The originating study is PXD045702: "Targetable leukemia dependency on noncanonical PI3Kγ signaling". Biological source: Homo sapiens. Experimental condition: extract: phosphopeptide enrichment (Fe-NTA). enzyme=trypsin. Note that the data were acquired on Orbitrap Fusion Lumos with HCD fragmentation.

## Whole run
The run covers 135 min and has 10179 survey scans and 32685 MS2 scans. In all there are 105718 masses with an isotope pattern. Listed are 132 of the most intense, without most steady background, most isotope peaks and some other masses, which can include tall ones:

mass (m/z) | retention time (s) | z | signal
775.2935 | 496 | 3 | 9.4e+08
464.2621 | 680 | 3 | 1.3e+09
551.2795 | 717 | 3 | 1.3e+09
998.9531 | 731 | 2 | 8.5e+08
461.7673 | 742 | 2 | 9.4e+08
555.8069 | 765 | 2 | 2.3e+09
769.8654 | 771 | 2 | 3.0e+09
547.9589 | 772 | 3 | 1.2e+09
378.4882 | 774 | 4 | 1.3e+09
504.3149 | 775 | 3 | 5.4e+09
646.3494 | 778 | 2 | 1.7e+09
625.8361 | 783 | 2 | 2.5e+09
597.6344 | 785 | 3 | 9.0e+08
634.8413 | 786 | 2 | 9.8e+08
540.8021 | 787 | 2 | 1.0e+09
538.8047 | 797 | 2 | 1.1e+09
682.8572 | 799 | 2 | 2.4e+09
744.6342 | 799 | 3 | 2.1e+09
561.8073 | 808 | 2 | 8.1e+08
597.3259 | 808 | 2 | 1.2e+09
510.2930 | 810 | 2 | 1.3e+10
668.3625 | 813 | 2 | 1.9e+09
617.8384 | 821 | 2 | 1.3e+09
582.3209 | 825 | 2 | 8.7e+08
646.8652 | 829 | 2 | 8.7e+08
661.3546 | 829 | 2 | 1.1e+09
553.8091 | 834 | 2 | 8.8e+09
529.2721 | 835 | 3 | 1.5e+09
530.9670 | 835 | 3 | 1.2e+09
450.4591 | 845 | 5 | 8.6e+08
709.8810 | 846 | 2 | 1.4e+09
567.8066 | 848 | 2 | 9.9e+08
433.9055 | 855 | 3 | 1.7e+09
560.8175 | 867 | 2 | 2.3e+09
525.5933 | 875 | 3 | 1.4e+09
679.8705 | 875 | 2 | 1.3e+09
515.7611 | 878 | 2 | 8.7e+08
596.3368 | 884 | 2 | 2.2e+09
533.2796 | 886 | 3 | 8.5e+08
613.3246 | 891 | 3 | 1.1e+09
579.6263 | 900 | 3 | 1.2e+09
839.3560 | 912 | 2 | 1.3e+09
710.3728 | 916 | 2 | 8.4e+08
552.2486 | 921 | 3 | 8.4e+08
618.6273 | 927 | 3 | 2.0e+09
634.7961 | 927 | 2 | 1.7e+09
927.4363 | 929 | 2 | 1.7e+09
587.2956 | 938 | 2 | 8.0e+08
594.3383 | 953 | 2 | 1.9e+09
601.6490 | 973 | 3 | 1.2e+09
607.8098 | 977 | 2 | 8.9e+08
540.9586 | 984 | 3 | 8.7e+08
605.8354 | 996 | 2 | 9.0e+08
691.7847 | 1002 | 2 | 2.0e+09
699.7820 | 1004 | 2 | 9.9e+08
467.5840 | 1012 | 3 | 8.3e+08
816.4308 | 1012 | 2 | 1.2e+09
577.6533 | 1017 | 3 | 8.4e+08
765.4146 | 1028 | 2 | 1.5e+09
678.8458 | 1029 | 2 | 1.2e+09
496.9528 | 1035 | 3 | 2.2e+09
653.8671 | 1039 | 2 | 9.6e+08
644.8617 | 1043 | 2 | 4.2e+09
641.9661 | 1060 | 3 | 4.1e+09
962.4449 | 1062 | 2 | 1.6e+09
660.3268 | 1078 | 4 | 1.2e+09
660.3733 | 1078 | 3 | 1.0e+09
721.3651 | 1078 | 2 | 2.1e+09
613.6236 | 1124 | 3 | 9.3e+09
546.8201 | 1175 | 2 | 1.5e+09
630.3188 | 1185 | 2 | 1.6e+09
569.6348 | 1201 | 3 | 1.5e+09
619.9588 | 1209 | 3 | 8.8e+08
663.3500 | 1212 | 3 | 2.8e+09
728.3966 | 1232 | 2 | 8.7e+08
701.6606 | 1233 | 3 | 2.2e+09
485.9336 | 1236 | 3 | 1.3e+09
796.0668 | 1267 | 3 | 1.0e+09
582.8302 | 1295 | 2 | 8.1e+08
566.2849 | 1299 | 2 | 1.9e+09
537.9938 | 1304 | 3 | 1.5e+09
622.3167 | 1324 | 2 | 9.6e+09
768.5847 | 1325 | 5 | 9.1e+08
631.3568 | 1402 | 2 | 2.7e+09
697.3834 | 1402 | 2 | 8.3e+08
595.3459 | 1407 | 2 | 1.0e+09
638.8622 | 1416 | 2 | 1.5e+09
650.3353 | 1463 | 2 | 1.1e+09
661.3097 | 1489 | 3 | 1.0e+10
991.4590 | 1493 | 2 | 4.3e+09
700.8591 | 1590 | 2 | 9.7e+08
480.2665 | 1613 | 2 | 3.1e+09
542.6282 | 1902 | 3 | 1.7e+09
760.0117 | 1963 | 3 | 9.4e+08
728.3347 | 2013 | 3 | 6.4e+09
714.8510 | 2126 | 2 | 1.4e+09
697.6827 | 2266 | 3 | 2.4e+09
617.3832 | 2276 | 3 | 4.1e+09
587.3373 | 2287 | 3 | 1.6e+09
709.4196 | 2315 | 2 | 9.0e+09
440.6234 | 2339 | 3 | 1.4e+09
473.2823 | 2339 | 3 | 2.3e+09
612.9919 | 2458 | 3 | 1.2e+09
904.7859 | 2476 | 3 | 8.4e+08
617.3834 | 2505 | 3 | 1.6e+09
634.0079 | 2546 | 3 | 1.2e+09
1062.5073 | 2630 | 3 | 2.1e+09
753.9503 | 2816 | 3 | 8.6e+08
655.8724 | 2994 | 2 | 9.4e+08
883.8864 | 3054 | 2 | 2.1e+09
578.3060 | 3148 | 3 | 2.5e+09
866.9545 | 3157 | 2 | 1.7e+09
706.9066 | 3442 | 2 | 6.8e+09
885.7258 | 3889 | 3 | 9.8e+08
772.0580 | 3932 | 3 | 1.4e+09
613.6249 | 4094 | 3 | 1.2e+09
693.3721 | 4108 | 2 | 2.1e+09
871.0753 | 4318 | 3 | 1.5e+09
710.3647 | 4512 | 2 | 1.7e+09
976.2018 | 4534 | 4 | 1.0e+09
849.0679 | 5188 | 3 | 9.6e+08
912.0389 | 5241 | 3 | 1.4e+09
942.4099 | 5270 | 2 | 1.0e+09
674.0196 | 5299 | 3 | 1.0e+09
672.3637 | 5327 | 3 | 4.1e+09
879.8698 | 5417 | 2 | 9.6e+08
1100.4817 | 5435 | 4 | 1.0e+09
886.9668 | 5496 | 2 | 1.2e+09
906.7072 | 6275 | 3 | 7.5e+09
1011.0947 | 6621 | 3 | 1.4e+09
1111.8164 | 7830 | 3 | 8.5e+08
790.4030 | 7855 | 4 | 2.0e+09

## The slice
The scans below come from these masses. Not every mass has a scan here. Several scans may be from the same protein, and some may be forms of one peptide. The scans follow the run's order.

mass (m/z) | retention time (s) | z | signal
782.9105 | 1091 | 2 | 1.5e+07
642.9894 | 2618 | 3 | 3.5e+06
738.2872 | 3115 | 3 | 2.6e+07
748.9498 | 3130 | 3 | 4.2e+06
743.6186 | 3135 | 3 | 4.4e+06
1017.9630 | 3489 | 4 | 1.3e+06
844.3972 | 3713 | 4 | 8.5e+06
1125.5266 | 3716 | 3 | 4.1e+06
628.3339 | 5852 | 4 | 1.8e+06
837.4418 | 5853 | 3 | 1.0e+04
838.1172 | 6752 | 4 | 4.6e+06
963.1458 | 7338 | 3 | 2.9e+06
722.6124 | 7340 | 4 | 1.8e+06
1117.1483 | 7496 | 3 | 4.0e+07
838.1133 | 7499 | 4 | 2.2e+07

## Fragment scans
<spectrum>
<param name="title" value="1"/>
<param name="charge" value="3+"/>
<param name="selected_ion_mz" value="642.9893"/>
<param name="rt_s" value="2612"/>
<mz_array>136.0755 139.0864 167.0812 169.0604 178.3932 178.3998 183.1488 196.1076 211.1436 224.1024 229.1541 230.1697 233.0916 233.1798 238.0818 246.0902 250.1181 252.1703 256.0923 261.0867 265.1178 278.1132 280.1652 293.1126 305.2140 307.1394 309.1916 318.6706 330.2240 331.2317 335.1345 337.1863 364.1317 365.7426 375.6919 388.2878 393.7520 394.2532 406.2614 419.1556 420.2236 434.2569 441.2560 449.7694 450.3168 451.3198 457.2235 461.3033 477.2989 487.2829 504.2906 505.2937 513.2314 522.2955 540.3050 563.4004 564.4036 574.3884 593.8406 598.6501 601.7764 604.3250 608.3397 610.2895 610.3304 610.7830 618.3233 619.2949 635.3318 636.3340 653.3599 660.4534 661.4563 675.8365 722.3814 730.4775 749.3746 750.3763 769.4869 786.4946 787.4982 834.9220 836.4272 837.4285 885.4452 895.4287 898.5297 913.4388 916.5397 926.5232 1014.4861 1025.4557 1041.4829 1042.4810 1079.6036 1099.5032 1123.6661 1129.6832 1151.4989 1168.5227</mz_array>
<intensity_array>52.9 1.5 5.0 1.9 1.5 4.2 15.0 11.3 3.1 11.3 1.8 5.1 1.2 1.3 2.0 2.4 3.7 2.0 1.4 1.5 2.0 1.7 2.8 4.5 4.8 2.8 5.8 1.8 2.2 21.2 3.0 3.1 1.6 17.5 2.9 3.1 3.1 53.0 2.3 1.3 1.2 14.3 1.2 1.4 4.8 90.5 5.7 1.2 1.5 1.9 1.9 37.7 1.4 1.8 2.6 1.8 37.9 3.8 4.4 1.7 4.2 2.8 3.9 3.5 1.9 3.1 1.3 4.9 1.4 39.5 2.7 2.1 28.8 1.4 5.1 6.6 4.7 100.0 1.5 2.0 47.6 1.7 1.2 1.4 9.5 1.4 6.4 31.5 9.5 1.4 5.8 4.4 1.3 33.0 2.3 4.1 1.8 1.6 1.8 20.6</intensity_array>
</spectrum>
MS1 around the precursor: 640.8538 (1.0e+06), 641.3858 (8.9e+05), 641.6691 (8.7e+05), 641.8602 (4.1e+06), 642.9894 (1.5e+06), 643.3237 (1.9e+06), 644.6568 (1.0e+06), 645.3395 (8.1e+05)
Peptide: [TMTpro]-EAMNYEGS[Phospho]PIK[TMTpro], almost certain, 99%
Annotated peaks:
y1+	451.3198
y2+	564.4036
y3+	661.4563
y3++	331.2317
b1+	434.2569
b2+	505.2937
b3+	636.3340
b4+	750.3763
b5+	913.4388
b6+	1042.4810
b7+	1099.5032
y4-H3PO4+	730.4775
y4-H3PO4++	365.7426
y5-H3PO4+	787.4982
y5-H3PO4++	394.2532
y6-H3PO4+	916.5397
y7-H3PO4+	1079.6036
y7-H3PO4++	540.3050
b2-H2O+	487.2829
b3-H2O+	618.3233
b5-H2O+	895.4287
b6-NH3+	1025.4557
b8-H3PO4+	1168.5227
a1+	406.2614
a2+	477.2989
a3+	608.3397
a4+	722.3814
a5+	885.4452
a6+	1014.4861
precursor-H3PO4+++	610.3304
PI-CO internal	183.1488
PI internal	211.1436
MN internal	246.0902
NY-CO internal	250.1181
YE-CO internal	265.1178
NY internal	278.1132
YE internal	293.1126
Y immonium	136.0755
whole tag	305.2140

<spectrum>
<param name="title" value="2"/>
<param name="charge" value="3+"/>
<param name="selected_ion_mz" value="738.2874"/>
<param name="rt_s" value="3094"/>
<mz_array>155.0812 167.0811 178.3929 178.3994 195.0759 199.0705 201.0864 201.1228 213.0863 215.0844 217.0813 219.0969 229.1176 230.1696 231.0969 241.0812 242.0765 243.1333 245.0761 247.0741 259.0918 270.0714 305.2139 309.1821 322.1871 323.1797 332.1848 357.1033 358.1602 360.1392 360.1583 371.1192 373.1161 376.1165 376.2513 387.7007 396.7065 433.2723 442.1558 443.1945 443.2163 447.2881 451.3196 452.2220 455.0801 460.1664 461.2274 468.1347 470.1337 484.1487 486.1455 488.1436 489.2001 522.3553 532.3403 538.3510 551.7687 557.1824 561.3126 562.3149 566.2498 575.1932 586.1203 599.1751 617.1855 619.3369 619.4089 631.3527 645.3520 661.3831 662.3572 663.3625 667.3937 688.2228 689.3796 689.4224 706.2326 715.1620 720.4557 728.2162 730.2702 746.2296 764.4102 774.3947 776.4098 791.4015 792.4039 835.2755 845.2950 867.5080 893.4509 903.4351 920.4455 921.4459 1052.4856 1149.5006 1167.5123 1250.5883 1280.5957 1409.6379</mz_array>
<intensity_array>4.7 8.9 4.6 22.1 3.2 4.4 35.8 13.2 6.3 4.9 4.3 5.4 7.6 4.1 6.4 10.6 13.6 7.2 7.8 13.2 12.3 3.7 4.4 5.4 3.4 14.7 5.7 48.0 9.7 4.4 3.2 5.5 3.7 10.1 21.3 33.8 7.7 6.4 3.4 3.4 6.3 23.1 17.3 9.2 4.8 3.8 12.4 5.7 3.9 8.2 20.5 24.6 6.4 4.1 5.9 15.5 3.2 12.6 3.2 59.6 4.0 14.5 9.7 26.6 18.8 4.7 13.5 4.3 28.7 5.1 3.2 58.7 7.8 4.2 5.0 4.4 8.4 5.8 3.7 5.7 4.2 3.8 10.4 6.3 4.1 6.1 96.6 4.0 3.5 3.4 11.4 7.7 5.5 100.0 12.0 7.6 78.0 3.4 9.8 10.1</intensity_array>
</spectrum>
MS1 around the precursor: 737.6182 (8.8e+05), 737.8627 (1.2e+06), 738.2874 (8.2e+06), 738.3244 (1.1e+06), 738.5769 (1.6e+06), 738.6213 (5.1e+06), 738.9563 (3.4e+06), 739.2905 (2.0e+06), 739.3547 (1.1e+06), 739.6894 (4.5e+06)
Peptide: [TMTpro]-AADTEEMDIEMDS[Phospho]GDEA, almost certain, 99%
Annotated peaks:
y2+	219.0969
b1+	376.2513
b2+	447.2881
b3+	562.3149
b4+	663.3625
b5+	792.4039
b6+	921.4459
b7+	1052.4856
b8+	1167.5123
b9+	1280.5957
b10+	1409.6379
y2-H2O+	201.0864
y5-H3PO4+	460.1664
y6-H3PO4+	575.1932
y7-H3PO4+	706.2326
y8-H3PO4+	835.2755
b4-H2O+	645.3520
b5-H2O+	774.3947
b6-H2O+	903.4351
b8-H2O+	1149.5006
a5+	764.4102
a6+	893.4509
DT-H2O internal	199.0705
DI-CO internal	201.1228
TE-H2O internal	213.0863
DT internal	217.0813
DI internal	229.1176
TE internal	231.0969
EE-H2O internal	241.0812
IE internal	243.1333
DE internal	245.0761
MD internal	247.0741
EE internal	259.0918
DIE internal	358.1602
TEE internal	360.1392
MDI internal	360.1583
EMD internal	376.1165
DS[Phospho]GD internal	455.0801
EMDI internal	489.2001
whole tag	305.2139

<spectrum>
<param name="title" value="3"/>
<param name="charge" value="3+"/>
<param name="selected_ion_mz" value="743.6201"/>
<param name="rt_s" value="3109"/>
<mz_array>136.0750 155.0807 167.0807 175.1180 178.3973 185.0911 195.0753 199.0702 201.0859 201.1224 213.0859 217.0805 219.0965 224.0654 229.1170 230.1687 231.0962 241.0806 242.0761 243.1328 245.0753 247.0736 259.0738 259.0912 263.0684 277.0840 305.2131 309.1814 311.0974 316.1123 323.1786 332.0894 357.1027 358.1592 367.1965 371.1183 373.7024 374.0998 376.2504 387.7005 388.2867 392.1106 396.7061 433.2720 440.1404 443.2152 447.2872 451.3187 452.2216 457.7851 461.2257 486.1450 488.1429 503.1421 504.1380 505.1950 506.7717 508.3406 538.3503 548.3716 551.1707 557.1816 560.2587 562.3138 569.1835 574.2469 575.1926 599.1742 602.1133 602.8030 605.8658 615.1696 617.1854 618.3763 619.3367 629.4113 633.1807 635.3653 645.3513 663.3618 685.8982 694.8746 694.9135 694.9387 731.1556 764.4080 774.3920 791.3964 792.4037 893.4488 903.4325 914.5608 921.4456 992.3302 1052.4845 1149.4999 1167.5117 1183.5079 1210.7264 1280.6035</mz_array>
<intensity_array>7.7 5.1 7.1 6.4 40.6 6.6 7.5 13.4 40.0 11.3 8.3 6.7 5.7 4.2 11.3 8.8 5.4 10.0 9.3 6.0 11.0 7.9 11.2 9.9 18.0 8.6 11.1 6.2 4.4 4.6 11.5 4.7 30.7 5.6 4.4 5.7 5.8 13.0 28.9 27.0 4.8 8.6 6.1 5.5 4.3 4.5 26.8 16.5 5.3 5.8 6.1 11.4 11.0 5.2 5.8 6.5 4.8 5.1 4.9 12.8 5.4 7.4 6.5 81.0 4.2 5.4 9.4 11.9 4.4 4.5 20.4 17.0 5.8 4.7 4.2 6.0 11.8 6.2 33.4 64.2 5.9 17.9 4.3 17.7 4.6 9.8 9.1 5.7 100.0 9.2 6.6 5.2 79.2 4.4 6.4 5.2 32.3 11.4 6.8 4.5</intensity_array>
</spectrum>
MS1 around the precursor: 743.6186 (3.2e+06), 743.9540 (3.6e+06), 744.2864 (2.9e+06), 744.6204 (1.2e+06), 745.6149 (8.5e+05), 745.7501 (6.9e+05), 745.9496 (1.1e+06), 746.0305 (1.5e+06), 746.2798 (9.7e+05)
Against scan 2, this peptide measures about 16.00 Da heavier. Shared peaks include that scan's b3+, b4+, b5+, b6+, b7+, b8+, b9+ and y2+.
Peptide: [TMTpro]-AADTEEMDIEM[Oxidation]DS[Phospho]GDEA, almost certain, 99%
Annotated peaks:
y2+	219.0965
b1+	376.2504
b2+	447.2872
b3+	562.3138
b4+	663.3618
b5+	792.4037
b6+	921.4456
b7+	1052.4845
b8+	1167.5117
b9+	1280.6035
y2-H2O+	201.0859
y3-H2O+	316.1123
y6-H3PO4+	575.1926
b4-H2O+	645.3513
b5-H2O+	774.3920
b6-H2O+	903.4325
b8-H2O+	1149.4999
a4+	635.3653
a5+	764.4080
a6+	893.4488
DT-H2O internal	199.0702
DI-CO internal	201.1224
TE-H2O internal	213.0859
DT internal	217.0805
DI internal	229.1170
TE internal	231.0962
EE-H2O internal	241.0806
IE internal	243.1328
DE internal	245.0753
MD internal	247.0736
EM[Oxidation]-H2O internal	259.0738
EE internal	259.0912
M[Oxidation]D internal	263.0684
EM[Oxidation] internal	277.0840
DIE internal	358.1592
EM[Oxidation]D-H2O internal	374.0998
EM[Oxidation]D internal	392.1106
DIEM[Oxidation] internal	505.1950
whole tag	305.2131

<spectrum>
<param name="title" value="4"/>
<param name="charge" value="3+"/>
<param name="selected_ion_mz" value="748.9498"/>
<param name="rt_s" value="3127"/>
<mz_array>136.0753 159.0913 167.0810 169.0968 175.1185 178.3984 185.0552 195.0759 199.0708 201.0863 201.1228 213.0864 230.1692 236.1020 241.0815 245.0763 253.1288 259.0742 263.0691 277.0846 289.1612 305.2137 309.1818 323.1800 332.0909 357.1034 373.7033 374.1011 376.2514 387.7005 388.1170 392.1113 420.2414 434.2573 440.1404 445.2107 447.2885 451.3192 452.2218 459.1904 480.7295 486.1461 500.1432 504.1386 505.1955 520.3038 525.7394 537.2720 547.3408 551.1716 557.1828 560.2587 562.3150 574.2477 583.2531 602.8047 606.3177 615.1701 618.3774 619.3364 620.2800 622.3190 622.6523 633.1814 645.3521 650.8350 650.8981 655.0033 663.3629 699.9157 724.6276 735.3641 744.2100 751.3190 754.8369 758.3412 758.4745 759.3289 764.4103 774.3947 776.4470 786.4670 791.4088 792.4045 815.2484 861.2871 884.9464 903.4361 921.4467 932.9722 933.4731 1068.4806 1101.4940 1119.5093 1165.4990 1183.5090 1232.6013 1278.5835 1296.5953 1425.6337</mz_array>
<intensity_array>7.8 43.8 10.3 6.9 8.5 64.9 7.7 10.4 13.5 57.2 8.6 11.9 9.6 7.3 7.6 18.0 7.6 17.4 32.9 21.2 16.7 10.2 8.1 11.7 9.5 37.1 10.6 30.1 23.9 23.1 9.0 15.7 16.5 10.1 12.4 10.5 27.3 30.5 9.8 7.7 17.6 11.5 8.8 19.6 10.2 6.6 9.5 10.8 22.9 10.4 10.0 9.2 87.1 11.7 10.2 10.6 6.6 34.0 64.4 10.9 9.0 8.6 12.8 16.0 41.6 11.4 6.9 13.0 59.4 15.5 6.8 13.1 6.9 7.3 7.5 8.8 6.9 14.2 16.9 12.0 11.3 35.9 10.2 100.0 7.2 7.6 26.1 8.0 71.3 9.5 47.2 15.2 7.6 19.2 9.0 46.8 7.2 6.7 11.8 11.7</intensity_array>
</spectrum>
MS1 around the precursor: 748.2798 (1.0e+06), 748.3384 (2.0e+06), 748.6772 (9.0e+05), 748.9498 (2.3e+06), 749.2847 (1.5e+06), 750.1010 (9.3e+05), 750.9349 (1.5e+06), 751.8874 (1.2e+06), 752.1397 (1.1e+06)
Relative to scan 3, the neutral mass is about 15.99 Da heavier. The peaks in common include scan 3's b1+, b2+, b3+, b4+, b5+ and b6+. Shifted by that mass: that scan's b7+ to 1068.4806, b8+ to 1183.5090, b9+ to 1296.5953.
Peptide: [TMTpro]-AADTEEM[Oxidation]DIEM[Oxidation]DS[Phospho]GDEA, almost certain, 99%
Annotated peaks:
b1+	376.2514
b2+	447.2885
b3+	562.3150
b4+	663.3629
b5+	792.4045
b6+	921.4467
b7+	1068.4806
b8+	1183.5090
b9+	1296.5953
b10+	1425.6337
y2-H2O+	201.0863
b4-H2O+	645.3521
b5-H2O+	774.3947
b6-H2O+	903.4361
b8-CH4SO+	1119.5093
b8-H2O+	1165.4990
b9-CH4SO+	1232.6013
b9-H2O+	1278.5835
a5+	764.4103
EM[Oxidation]D-H2O internal	374.1011
EM[Oxidation]D internal	392.1113
EM[Oxidation]DI internal	505.1955
whole tag	305.2137

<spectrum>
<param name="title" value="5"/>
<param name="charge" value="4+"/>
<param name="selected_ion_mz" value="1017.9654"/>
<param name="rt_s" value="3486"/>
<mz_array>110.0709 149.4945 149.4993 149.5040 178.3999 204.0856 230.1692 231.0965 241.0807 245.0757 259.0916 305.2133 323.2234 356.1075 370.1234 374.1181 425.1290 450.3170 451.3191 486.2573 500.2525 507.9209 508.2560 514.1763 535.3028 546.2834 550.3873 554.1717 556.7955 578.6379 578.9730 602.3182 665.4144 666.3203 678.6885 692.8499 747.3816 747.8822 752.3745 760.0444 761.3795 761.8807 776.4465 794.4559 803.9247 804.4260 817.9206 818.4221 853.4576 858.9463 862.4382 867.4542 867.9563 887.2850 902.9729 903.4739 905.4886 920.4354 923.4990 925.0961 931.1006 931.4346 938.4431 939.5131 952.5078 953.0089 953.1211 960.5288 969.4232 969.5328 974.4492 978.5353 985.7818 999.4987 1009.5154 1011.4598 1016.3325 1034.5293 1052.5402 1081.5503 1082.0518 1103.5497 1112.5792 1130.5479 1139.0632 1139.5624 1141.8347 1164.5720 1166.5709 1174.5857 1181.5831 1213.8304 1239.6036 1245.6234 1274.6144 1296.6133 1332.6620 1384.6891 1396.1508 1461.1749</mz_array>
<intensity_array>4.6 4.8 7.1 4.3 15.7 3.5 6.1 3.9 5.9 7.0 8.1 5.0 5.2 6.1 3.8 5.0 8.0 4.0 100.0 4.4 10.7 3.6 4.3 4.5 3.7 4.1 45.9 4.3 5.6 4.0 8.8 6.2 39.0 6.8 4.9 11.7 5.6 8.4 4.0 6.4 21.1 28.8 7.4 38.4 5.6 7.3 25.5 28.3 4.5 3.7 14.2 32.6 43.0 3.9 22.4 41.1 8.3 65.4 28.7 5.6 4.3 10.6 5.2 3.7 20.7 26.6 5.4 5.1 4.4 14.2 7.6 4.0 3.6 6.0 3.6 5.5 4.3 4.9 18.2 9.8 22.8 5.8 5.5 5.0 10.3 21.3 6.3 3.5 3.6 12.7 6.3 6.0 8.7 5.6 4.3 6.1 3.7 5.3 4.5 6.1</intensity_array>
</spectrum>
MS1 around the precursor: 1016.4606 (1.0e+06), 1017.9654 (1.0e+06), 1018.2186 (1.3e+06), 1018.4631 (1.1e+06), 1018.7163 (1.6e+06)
Peptide: [TMTpro]-C[Carbamidomethyl]GSGPVHISGQHLVAVEEDAES[Phospho]EDEEEEDVK[TMTpro], almost certain, 99%
Annotated peaks:
y1+	451.3191
y2+	550.3873
y3+	665.4144
y4+	794.4559
y5+	923.4990
y6+	1052.5402
y7+	1181.5831
y8+	1296.6133
b4+	666.3203
b6+	862.4382
b7+	999.4987
b7++	500.2525
b8+	1112.5792
b8++	556.7955
b11+	1384.6891
b11++	692.8499
b12++	761.3795
b12+++	507.9209
b13++	817.9206
b14++	867.4542
b14+++	578.6379
b15++	902.9729
b15+++	602.3182
b16++	952.5078
b18++	1081.5503
b19++	1139.0632
b20++	1174.5857
y4-H2O+	776.4465
y5-H2O+	905.4886
y6-H2O+	1034.5293
b12-H2O++	752.3745
b14-NH3++	858.9463
b19-NH3++	1130.5479
EE-CO internal	231.0965
EE-H2O internal	241.0807
ED internal	245.0757
EE internal	259.0916
EED-H2O internal	356.1075
EED internal	374.1181
H immonium	110.0709
whole tag	305.2133
b12+++ 13C	508.2560
b12++ 13C	761.8807
b13++ 13C	818.4221
b14++ 13C	867.9563
b15++ 13C	903.4739
b16++ 13C	953.0089
b18++ 13C	1082.0518
b19++ 13C	1139.5624

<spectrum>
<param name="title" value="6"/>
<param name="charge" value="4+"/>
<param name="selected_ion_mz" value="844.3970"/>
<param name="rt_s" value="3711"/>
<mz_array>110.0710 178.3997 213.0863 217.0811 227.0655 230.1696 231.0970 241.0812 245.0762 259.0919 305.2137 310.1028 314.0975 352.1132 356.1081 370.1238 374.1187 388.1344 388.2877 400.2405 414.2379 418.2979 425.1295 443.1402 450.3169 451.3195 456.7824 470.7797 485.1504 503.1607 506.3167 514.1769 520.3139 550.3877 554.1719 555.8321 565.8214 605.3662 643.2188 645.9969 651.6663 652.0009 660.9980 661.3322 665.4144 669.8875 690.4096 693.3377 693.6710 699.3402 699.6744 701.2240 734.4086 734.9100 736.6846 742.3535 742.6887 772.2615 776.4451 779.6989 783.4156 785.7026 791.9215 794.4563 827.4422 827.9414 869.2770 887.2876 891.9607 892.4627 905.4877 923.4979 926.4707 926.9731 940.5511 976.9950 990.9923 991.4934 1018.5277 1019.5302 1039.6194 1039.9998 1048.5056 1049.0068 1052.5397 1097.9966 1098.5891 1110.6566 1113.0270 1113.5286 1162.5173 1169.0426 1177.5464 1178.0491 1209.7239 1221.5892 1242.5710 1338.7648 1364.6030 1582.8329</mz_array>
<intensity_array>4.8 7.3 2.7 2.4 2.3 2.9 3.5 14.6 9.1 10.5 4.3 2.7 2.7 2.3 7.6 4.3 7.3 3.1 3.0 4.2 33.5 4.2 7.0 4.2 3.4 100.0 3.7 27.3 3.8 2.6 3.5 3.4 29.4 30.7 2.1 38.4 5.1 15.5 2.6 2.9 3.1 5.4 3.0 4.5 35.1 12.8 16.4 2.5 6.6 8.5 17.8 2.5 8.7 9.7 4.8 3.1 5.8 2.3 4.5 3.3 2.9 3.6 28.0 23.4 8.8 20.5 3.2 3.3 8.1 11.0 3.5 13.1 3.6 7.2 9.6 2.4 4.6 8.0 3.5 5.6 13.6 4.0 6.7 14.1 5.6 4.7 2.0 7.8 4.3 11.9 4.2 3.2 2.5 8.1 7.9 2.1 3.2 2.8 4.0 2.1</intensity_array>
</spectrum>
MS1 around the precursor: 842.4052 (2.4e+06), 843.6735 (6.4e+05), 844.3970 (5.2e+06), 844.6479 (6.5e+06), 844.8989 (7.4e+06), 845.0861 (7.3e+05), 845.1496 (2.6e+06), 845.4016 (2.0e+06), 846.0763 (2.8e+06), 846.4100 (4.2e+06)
Against scan 5, this peptide measures about 694.27 Da lighter. Recurring here: scan 5's y1+, y2+, y3+, y4+, y5+ and y6+. Moved by the same mass, divided by the ion's charge: scan 5's b8+ to 418.2979 (b1+ here), b11+ to 690.4096 (b4+ here), b12++ to 414.2379 (b5++ here), b13++ to 470.7797 (b6++ here), b14++ to 520.3139 (b7++ here).
Peptide: [TMTpro]-ISGQHLVAVEEDAES[Phospho]EDEEEEDVK[TMTpro], almost certain, 99%
Annotated peaks:
y1+	451.3195
y2+	550.3877
y3+	665.4144
y4+	794.4563
y5+	923.4979
y6+	1052.5397
b1+	418.2979
b4+	690.4096
b5++	414.2379
b6+	940.5511
b6++	470.7797
b7+	1039.6194
b7++	520.3139
b8+	1110.6566
b8++	555.8321
b9+	1209.7239
b9++	605.3662
b10+	1338.7648
b10++	669.8875
b11++	734.4086
b12+	1582.8329
b12++	791.9215
b13++	827.4422
b14++	891.9607
y4-H2O+	776.4451
y5-H2O+	905.4877
b12-NH3++	783.4156
b15-H3PO4++	926.4707
b16-H3PO4++	990.9923
b17-H3PO4++	1048.5056
b18-H3PO4++	1113.0270
b19-H3PO4++	1177.5464
ED-CO internal	217.0811
ED-H2O internal	227.0655
EE-CO internal	231.0970
EE-H2O internal	241.0812
ED internal	245.0762
EE internal	259.0919
EED-H2O internal	356.1081
EEE-H2O internal	370.1238
EED internal	374.1187
EEE internal	388.1344
EDEE internal	503.1607
H immonium	110.0710
whole tag	305.2137
b11++ 13C	734.9100
b14++ 13C	892.4627
b15-H3PO4++ 13C	926.9731
b16-H3PO4++ 13C	991.4934
b17-H3PO4++ 13C	1049.0068

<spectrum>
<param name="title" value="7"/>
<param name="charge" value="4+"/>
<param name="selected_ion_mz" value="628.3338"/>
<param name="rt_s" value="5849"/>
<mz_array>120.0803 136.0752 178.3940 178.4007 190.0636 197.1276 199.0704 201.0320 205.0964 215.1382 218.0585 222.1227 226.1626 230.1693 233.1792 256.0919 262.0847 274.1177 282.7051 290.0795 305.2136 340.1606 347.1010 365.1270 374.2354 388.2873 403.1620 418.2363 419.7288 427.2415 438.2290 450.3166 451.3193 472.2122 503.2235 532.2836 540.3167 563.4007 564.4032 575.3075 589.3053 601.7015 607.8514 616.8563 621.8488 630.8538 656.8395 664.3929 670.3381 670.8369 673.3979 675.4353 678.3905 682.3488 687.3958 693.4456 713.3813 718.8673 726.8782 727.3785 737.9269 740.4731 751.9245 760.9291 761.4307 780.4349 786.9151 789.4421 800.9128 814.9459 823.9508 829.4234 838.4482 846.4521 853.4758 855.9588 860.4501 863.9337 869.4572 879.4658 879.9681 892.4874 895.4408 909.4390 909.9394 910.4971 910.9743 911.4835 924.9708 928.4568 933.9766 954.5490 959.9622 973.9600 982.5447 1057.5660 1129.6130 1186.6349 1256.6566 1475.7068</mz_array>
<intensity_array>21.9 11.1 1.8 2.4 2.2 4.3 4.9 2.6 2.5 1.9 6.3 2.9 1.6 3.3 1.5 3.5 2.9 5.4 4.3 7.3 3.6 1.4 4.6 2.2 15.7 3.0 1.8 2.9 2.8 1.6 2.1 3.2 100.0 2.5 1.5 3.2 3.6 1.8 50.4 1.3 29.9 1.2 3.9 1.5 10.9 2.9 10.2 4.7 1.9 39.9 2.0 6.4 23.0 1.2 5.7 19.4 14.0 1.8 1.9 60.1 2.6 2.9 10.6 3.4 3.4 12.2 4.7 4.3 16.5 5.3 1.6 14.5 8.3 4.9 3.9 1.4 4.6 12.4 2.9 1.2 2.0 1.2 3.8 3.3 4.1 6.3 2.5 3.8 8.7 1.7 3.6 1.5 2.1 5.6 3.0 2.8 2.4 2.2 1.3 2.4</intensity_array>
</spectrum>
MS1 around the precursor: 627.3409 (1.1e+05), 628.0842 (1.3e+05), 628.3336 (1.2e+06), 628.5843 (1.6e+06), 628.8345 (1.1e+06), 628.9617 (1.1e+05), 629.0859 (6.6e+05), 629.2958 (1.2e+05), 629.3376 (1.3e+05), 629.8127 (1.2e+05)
Peptide: [TMTpro]-S[Phospho]PLRPQNYLFGC[Carbamidomethyl]ELK[TMTpro], almost certain, 99%
Annotated peaks:
y1+	451.3193
y1++	226.1626
y2+	564.4032
y2++	282.7051
y3+	693.4456
y4+	853.4758
y4++	427.2415
y5+	910.4971
y6+	1057.5660
b1+	472.2122
b3+	682.3488
b4+	838.4482
b4++	419.7288
b6++	532.2836
b7++	589.3053
b8++	670.8369
b9++	727.3785
b10++	800.9128
b11++	829.4234
b12++	909.4390
b13++	973.9600
y3-H2O+	675.4353
y4-H2O++	418.2363
y5-H2O+	892.4874
b4-H3PO4+	740.4731
b7-H3PO4++	540.3167
b8-H3PO4++	621.8488
b9-H3PO4++	678.3905
b9-NH3++	718.8673
b10-H3PO4++	751.9245
b11-H3PO4++	780.4349
b12-H3PO4++	860.4501
b13-H3PO4++	924.9708
GC[Carbamidomethyl]-CO internal	190.0636
FG internal	205.0964
GC[Carbamidomethyl] internal	218.0585
C[Carbamidomethyl]E-CO internal	262.0847
C[Carbamidomethyl]E internal	290.0795
PQN internal	340.1606
GC[Carbamidomethyl]E internal	347.1010
FGC[Carbamidomethyl] internal	365.1270
C[Carbamidomethyl]EL internal	403.1620
PQNY internal	503.2235
F immonium	120.0803
Y immonium	136.0752
whole tag	305.2136
b12++ 13C	909.9394

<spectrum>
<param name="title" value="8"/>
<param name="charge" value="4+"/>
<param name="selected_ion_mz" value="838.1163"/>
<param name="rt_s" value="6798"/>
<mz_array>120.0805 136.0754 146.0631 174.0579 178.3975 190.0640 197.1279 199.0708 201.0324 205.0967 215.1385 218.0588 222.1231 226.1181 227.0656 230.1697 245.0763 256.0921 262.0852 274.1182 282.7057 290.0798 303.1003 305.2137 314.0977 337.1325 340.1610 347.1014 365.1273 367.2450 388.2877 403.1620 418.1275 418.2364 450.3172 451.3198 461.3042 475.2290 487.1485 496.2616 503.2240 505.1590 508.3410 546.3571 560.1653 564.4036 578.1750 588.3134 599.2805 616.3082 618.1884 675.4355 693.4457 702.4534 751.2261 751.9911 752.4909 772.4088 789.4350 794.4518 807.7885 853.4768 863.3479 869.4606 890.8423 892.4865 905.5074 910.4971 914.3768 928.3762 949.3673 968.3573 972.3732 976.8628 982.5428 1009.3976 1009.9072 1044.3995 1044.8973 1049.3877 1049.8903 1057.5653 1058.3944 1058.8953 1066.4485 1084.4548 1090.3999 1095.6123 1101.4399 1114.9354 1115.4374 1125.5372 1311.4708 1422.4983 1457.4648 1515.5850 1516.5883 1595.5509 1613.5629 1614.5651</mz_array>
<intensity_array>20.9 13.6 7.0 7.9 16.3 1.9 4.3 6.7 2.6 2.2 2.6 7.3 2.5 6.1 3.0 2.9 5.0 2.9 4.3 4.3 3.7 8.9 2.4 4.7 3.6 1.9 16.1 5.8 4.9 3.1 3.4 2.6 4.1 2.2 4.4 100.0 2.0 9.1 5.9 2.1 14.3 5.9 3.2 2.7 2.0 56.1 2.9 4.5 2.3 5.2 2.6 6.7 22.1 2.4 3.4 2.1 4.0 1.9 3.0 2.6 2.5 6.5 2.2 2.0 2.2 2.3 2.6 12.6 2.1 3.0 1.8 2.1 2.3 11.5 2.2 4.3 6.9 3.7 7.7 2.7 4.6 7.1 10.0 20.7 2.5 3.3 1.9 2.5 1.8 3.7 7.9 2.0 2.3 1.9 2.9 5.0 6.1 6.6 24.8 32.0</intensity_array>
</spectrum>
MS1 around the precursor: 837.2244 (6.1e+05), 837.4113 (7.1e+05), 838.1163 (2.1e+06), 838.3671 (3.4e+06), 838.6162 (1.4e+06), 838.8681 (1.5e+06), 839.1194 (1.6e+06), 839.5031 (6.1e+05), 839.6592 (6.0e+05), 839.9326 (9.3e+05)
Relative to scan 7, this peptide measures about 839.13 Da heavier. Shared peaks include scan 7's y1+, y2+, y2++, y3+, y4+, y5+ and y6+. Moved by the same mass, divided by the ion's charge: scan 7's b8++ to 1090.3999 (b17++ here).
Peptide: [Acetyl]-MEDSMDM[Oxidation]DMS[Phospho]PLRPQNYLFGC[Carbamidomethyl]ELK[TMTpro], highly likely, 95%
Annotated peaks:
y1+	451.3198
y2+	564.4036
y2++	282.7057
y3+	693.4457
y4+	853.4768
y5+	910.4971
y6+	1057.5653
b1+	174.0579
b2+	303.1003
b3+	418.1275
b4+	505.1590
b6+	751.2261
b17++	1090.3999
y3-H2O+	675.4355
y4-H2O++	418.2364
y5-H2O+	892.4865
b4-H2O+	487.1485
b5-H2O+	618.1884
b12-CH4SO+	1457.4648
b13-CH4SO+	1613.5629
a1+	146.0631
GC[Carbamidomethyl]-CO internal	190.0640
FG internal	205.0967
GC[Carbamidomethyl] internal	218.0588
PQ internal	226.1181
ED-H2O internal	227.0656
ED internal	245.0763
C[Carbamidomethyl]E-CO internal	262.0852
C[Carbamidomethyl]E internal	290.0798
PQN internal	340.1610
GC[Carbamidomethyl]E internal	347.1014
FGC[Carbamidomethyl] internal	365.1273
PLR internal	367.2450
C[Carbamidomethyl]EL internal	403.1620
RPQN internal	496.2616
PQNY internal	503.2240
PQNYL internal	616.3082
F immonium	120.0805
Y immonium	136.0754
whole tag	305.2137
b13-CH4SO+ 13C	1614.5651

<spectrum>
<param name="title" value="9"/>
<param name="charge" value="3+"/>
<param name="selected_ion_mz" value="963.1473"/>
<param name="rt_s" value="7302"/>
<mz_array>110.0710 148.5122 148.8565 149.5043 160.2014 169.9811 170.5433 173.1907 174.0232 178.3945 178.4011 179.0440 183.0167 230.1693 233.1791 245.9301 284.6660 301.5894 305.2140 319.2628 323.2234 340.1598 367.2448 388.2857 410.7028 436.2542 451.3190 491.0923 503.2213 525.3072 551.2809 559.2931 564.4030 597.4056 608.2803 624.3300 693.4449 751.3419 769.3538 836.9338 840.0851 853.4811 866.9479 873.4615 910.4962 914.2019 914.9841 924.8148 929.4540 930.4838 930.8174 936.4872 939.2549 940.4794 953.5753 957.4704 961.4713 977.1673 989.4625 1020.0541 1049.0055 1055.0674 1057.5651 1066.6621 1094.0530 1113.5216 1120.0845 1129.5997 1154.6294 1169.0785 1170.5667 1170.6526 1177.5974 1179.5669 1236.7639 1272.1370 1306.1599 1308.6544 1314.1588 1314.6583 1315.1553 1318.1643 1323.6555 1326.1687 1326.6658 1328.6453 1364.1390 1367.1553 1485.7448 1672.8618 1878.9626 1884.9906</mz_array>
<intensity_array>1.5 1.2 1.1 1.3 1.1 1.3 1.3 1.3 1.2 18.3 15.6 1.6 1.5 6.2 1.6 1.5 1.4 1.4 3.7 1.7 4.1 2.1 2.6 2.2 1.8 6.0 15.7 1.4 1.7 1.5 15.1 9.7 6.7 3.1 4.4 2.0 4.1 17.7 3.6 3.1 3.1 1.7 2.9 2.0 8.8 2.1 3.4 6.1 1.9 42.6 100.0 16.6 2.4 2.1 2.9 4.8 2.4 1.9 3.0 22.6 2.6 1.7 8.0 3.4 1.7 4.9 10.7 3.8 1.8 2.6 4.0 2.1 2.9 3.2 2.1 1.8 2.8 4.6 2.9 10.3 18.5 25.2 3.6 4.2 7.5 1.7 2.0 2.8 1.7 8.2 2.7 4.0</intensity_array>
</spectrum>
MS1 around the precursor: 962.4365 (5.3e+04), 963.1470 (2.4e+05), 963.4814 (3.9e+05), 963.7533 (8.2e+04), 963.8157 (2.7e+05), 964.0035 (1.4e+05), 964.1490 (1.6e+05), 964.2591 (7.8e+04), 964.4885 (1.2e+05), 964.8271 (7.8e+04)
Relative to scan 7, the neutral mass is about 377.11 Da heavier. The peaks in common include that scan's y1+, y2+, y3+, y4+, y5+ and y6+. Moved by the same mass, divided by the ion's charge: that scan's b4++ to 608.2803 (b7++ here), b10++ to 989.4625 (b13++ here).
Peptide: [TMTpro]-MDMS[Phospho]PLRPQNYLFGC[Carbamidomethyl]ELK[TMTpro], almost certain, 99%
Annotated peaks:
y1+	451.3190
y2+	564.4030
y3+	693.4449
y4+	853.4811
y5+	910.4962
y6+	1057.5651
y7+	1170.6526
y11+	1672.8618
y11++	836.9338
y12++	914.9841
y14++	1020.0541
y16++	1169.0785
b1+	436.2542
b2+	551.2809
b7++	608.2803
b13++	989.4625
y16-H3PO4++	1120.0845
y17-H3PO4++	1177.5974
b4-H3PO4+	751.3419
b6-H3PO4+	961.4713
b7-H3PO4++	559.2931
b12-H3PO4++	866.9479
b13-H3PO4++	940.4794
b15-H3PO4++	1049.0055
b16-H3PO4++	1113.5216
precursor-H3PO4+++	930.4838
precursor-NH3+++	957.4704
PQN internal	340.1598
PLR internal	367.2448
PQNY internal	503.2213
whole tag	305.2140
precursor-H3PO4+++ 13C	930.8174

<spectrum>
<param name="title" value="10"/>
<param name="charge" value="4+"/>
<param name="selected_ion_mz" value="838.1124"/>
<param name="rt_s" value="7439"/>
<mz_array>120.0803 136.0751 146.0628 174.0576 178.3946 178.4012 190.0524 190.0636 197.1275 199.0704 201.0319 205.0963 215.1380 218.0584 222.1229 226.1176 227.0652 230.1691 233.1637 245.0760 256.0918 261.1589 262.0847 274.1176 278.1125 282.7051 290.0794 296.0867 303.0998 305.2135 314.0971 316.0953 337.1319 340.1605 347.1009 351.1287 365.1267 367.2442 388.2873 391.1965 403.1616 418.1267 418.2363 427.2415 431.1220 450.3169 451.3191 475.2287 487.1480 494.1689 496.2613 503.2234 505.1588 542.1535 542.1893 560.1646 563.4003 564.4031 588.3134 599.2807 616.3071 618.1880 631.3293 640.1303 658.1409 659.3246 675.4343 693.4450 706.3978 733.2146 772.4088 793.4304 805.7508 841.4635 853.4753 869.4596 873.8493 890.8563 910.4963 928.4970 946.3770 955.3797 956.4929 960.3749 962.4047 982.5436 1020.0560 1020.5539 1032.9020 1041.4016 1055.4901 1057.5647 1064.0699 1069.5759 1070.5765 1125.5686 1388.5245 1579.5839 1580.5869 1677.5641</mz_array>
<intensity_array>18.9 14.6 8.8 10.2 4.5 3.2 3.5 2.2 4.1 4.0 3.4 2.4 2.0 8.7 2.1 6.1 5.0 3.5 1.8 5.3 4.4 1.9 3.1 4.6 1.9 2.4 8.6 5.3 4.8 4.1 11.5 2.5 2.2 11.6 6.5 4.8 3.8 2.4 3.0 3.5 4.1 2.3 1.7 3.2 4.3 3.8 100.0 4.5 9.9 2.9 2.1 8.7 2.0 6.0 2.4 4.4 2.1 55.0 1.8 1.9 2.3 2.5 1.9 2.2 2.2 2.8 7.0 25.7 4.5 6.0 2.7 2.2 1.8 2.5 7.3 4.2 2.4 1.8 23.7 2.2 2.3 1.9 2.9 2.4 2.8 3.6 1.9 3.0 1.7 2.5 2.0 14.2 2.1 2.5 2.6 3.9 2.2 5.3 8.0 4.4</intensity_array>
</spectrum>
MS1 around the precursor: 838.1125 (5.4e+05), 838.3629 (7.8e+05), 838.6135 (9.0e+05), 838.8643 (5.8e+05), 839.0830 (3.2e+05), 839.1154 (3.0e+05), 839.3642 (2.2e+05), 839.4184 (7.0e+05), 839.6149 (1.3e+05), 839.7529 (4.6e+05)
Same precursor as scan 8, but 11 min later. Recurring here: scan 8's b4+, y1+, y2+, y2++, y3+, y4+, y5+ and y6+.
Peptide: [Acetyl]-MEDSMDM[Oxidation]DMS[Phospho]PLRPQNYLFGC[Carbamidomethyl]ELK[TMTpro], about even, 60%; [Acetyl]-MEDS[Phospho]MDMDM[Oxidation]SPLRPQNYLFGC[Carbamidomethyl]ELK[TMTpro], less likely, 20%; [Acetyl]-MEDS[Phospho]MDM[Oxidation]DMSPLRPQNYLFGC[Carbamidomethyl]ELK[TMTpro], less likely, 15%
The site of the modification is ambiguous.
Annotated peaks, taking the likeliest candidate:
y1+	451.3191
y2+	564.4031
y2++	282.7051
y3+	693.4450
y4+	853.4753
y4++	427.2415
y5+	910.4963
y6+	1057.5647
y14++	1020.0560
b1+	174.0576
b2+	303.0998
b3+	418.1267
b4+	505.1588
b13+	1677.5641
y3-H2O+	675.4343
y4-H2O++	418.2363
b4-H2O+	487.1480
b5-H2O+	618.1880
b6-H2O+	733.2146
b13-H3PO4+	1579.5839
b17-H3PO4++	1041.4016
a1+	146.0628
GC[Carbamidomethyl]-CO internal	190.0636
FG internal	205.0963
GC[Carbamidomethyl] internal	218.0584
PQ internal	226.1176
ED-H2O internal	227.0652
LF-CO internal	233.1637
ED internal	245.0760
LF internal	261.1589
C[Carbamidomethyl]E-CO internal	262.0847
NY internal	278.1125
C[Carbamidomethyl]E internal	290.0794
PQN internal	340.1605
GC[Carbamidomethyl]E internal	347.1009
FGC[Carbamidomethyl] internal	365.1267
PLR internal	367.2442
NYL internal	391.1965
C[Carbamidomethyl]EL internal	403.1616
FGC[Carbamidomethyl]E internal	494.1689
RPQN internal	496.2613
PQNY internal	503.2234
PQNYL internal	616.3071
PLRPQN internal	706.3978
F immonium	120.0803
Y immonium	136.0751
whole tag	305.2135
y14++ 13C	1020.5539
b13-H3PO4+ 13C	1580.5869

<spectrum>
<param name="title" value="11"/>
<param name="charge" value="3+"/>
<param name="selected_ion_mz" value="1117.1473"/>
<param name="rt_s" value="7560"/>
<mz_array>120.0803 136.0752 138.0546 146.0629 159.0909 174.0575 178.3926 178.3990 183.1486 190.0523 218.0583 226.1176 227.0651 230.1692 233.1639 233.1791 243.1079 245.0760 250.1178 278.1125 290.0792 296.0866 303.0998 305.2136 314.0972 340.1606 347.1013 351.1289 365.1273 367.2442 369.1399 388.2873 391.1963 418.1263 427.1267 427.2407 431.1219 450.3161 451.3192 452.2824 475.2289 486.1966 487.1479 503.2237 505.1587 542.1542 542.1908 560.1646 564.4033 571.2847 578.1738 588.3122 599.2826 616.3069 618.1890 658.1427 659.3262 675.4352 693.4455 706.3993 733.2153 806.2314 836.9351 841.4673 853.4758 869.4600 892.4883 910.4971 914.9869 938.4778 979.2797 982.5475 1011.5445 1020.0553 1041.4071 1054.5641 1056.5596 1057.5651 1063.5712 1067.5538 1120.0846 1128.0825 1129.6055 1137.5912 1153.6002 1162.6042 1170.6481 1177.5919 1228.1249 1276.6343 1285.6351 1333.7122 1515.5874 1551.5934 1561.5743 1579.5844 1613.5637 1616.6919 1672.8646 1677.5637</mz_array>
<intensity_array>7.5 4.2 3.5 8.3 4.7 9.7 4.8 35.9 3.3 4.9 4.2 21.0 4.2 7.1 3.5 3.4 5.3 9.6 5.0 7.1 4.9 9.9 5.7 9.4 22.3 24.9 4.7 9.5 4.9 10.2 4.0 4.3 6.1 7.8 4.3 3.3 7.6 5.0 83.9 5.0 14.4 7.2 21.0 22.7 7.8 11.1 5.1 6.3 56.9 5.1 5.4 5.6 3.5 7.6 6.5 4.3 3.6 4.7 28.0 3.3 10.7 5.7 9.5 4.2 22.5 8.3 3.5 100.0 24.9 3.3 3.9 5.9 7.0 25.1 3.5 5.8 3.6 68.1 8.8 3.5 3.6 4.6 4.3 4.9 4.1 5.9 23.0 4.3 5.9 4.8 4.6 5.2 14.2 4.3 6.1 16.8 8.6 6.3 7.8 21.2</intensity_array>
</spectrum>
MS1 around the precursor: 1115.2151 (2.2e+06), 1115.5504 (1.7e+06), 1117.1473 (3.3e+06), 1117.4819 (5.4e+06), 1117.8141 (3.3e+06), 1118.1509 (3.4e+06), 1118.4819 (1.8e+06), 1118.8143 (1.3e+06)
Same neutral mass as scan 8, at another charge, but 13 min later. Recurring here: scan 8's b3+, b4+, y1+, y2+, y3+, y4+, y5+ and y6+.
Peptide: [Acetyl]-MEDSMDM[Oxidation]DMS[Phospho]PLRPQNYLFGC[Carbamidomethyl]ELK[TMTpro], highly likely, 90%; [Acetyl]-MEDS[Phospho]MDMDM[Oxidation]SPLRPQNYLFGC[Carbamidomethyl]ELK[TMTpro], less likely, 5%
The site of the modification is ambiguous.
Annotated peaks, taking the likeliest candidate:
y1+	451.3192
y2+	564.4033
y3+	693.4455
y4+	853.4758
y4++	427.2407
y5+	910.4971
y6+	1057.5651
y7+	1170.6481
y8+	1333.7122
y11+	1672.8646
y11++	836.9351
y12++	914.9869
y14++	1020.0553
b1+	174.0575
b2+	303.0998
b3+	418.1263
b4+	505.1587
b13+	1677.5637
y3-H2O+	675.4352
y5-H2O+	892.4883
y14-NH3++	1011.5445
y15-H3PO4++	1054.5641
y16-H3PO4++	1120.0846
y17-H3PO4++	1177.5919
b4-H2O+	487.1479
b5-H2O+	618.1890
b6-H2O+	733.2153
b13-H3PO4+	1579.5844
b13-CH4SO+	1613.5637
b17-H3PO4++	1041.4071
a1+	146.0629
GC[Carbamidomethyl] internal	218.0583
PQ internal	226.1176
ED-H2O internal	227.0651
QN internal	243.1079
ED internal	245.0760
NY-CO internal	250.1178
NY internal	278.1125
C[Carbamidomethyl]E internal	290.0792
PQN internal	340.1606
GC[Carbamidomethyl]E internal	347.1013
FGC[Carbamidomethyl] internal	365.1273
PLR internal	367.2442
NYL internal	391.1963
PQNY internal	503.2237
PQNYL internal	616.3069
PLRPQN internal	706.3993
F immonium	120.0803
Y immonium	136.0752
whole tag	305.2136

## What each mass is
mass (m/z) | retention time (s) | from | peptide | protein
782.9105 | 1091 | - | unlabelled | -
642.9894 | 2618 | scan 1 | [TMTpro]-EAMNYEGS[Phospho]PIK[TMTpro] | NPM1
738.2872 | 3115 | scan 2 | [TMTpro]-AADTEEMDIEMDS[Phospho]GDEA | MBD2
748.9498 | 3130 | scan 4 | [TMTpro]-AADTEEM[Oxidation]DIEM[Oxidation]DS[Phospho]GDEA | MBD2
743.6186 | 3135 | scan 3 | [TMTpro]-AADTEEMDIEM[Oxidation]DS[Phospho]GDEA | MBD2
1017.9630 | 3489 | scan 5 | [TMTpro]-C[Carbamidomethyl]GSGPVHISGQHLVAVEEDAES[Phospho]EDEEEEDVK[TMTpro] | NPM1
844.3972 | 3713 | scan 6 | [TMTpro]-ISGQHLVAVEEDAES[Phospho]EDEEEEDVK[TMTpro] | NPM1
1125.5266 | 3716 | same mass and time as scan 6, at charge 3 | [TMTpro]-ISGQHLVAVEEDAES[Phospho]EDEEEEDVK[TMTpro] | NPM1
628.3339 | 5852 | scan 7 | [TMTpro]-S[Phospho]PLRPQNYLFGC[Carbamidomethyl]ELK[TMTpro] | NPM1
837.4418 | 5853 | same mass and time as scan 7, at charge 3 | [TMTpro]-S[Phospho]PLRPQNYLFGC[Carbamidomethyl]ELK[TMTpro] | NPM1
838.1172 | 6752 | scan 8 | [Acetyl]-MEDSMDM[Oxidation]DMS[Phospho]PLRPQNYLFGC[Carbamidomethyl]ELK[TMTpro] | NPM1
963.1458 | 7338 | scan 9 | [TMTpro]-MDMS[Phospho]PLRPQNYLFGC[Carbamidomethyl]ELK[TMTpro] | NPM1
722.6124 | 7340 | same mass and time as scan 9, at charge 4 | [TMTpro]-MDMS[Phospho]PLRPQNYLFGC[Carbamidomethyl]ELK[TMTpro] | NPM1
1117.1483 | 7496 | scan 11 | [Acetyl]-MEDSMDM[Oxidation]DMS[Phospho]PLRPQNYLFGC[Carbamidomethyl]ELK[TMTpro] (site uncertain) | NPM1
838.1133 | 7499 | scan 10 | [Acetyl]-MEDSMDM[Oxidation]DMS[Phospho]PLRPQNYLFGC[Carbamidomethyl]ELK[TMTpro] (site uncertain) | NPM1

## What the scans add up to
- Scans 1, 5, 6, 7, 8, 9, 10 and 11: 6 peptides of Nucleophosmin (NPM1, P06748). These scans cover residues 1-24, 63-73 and 104-134 of its 294 residues.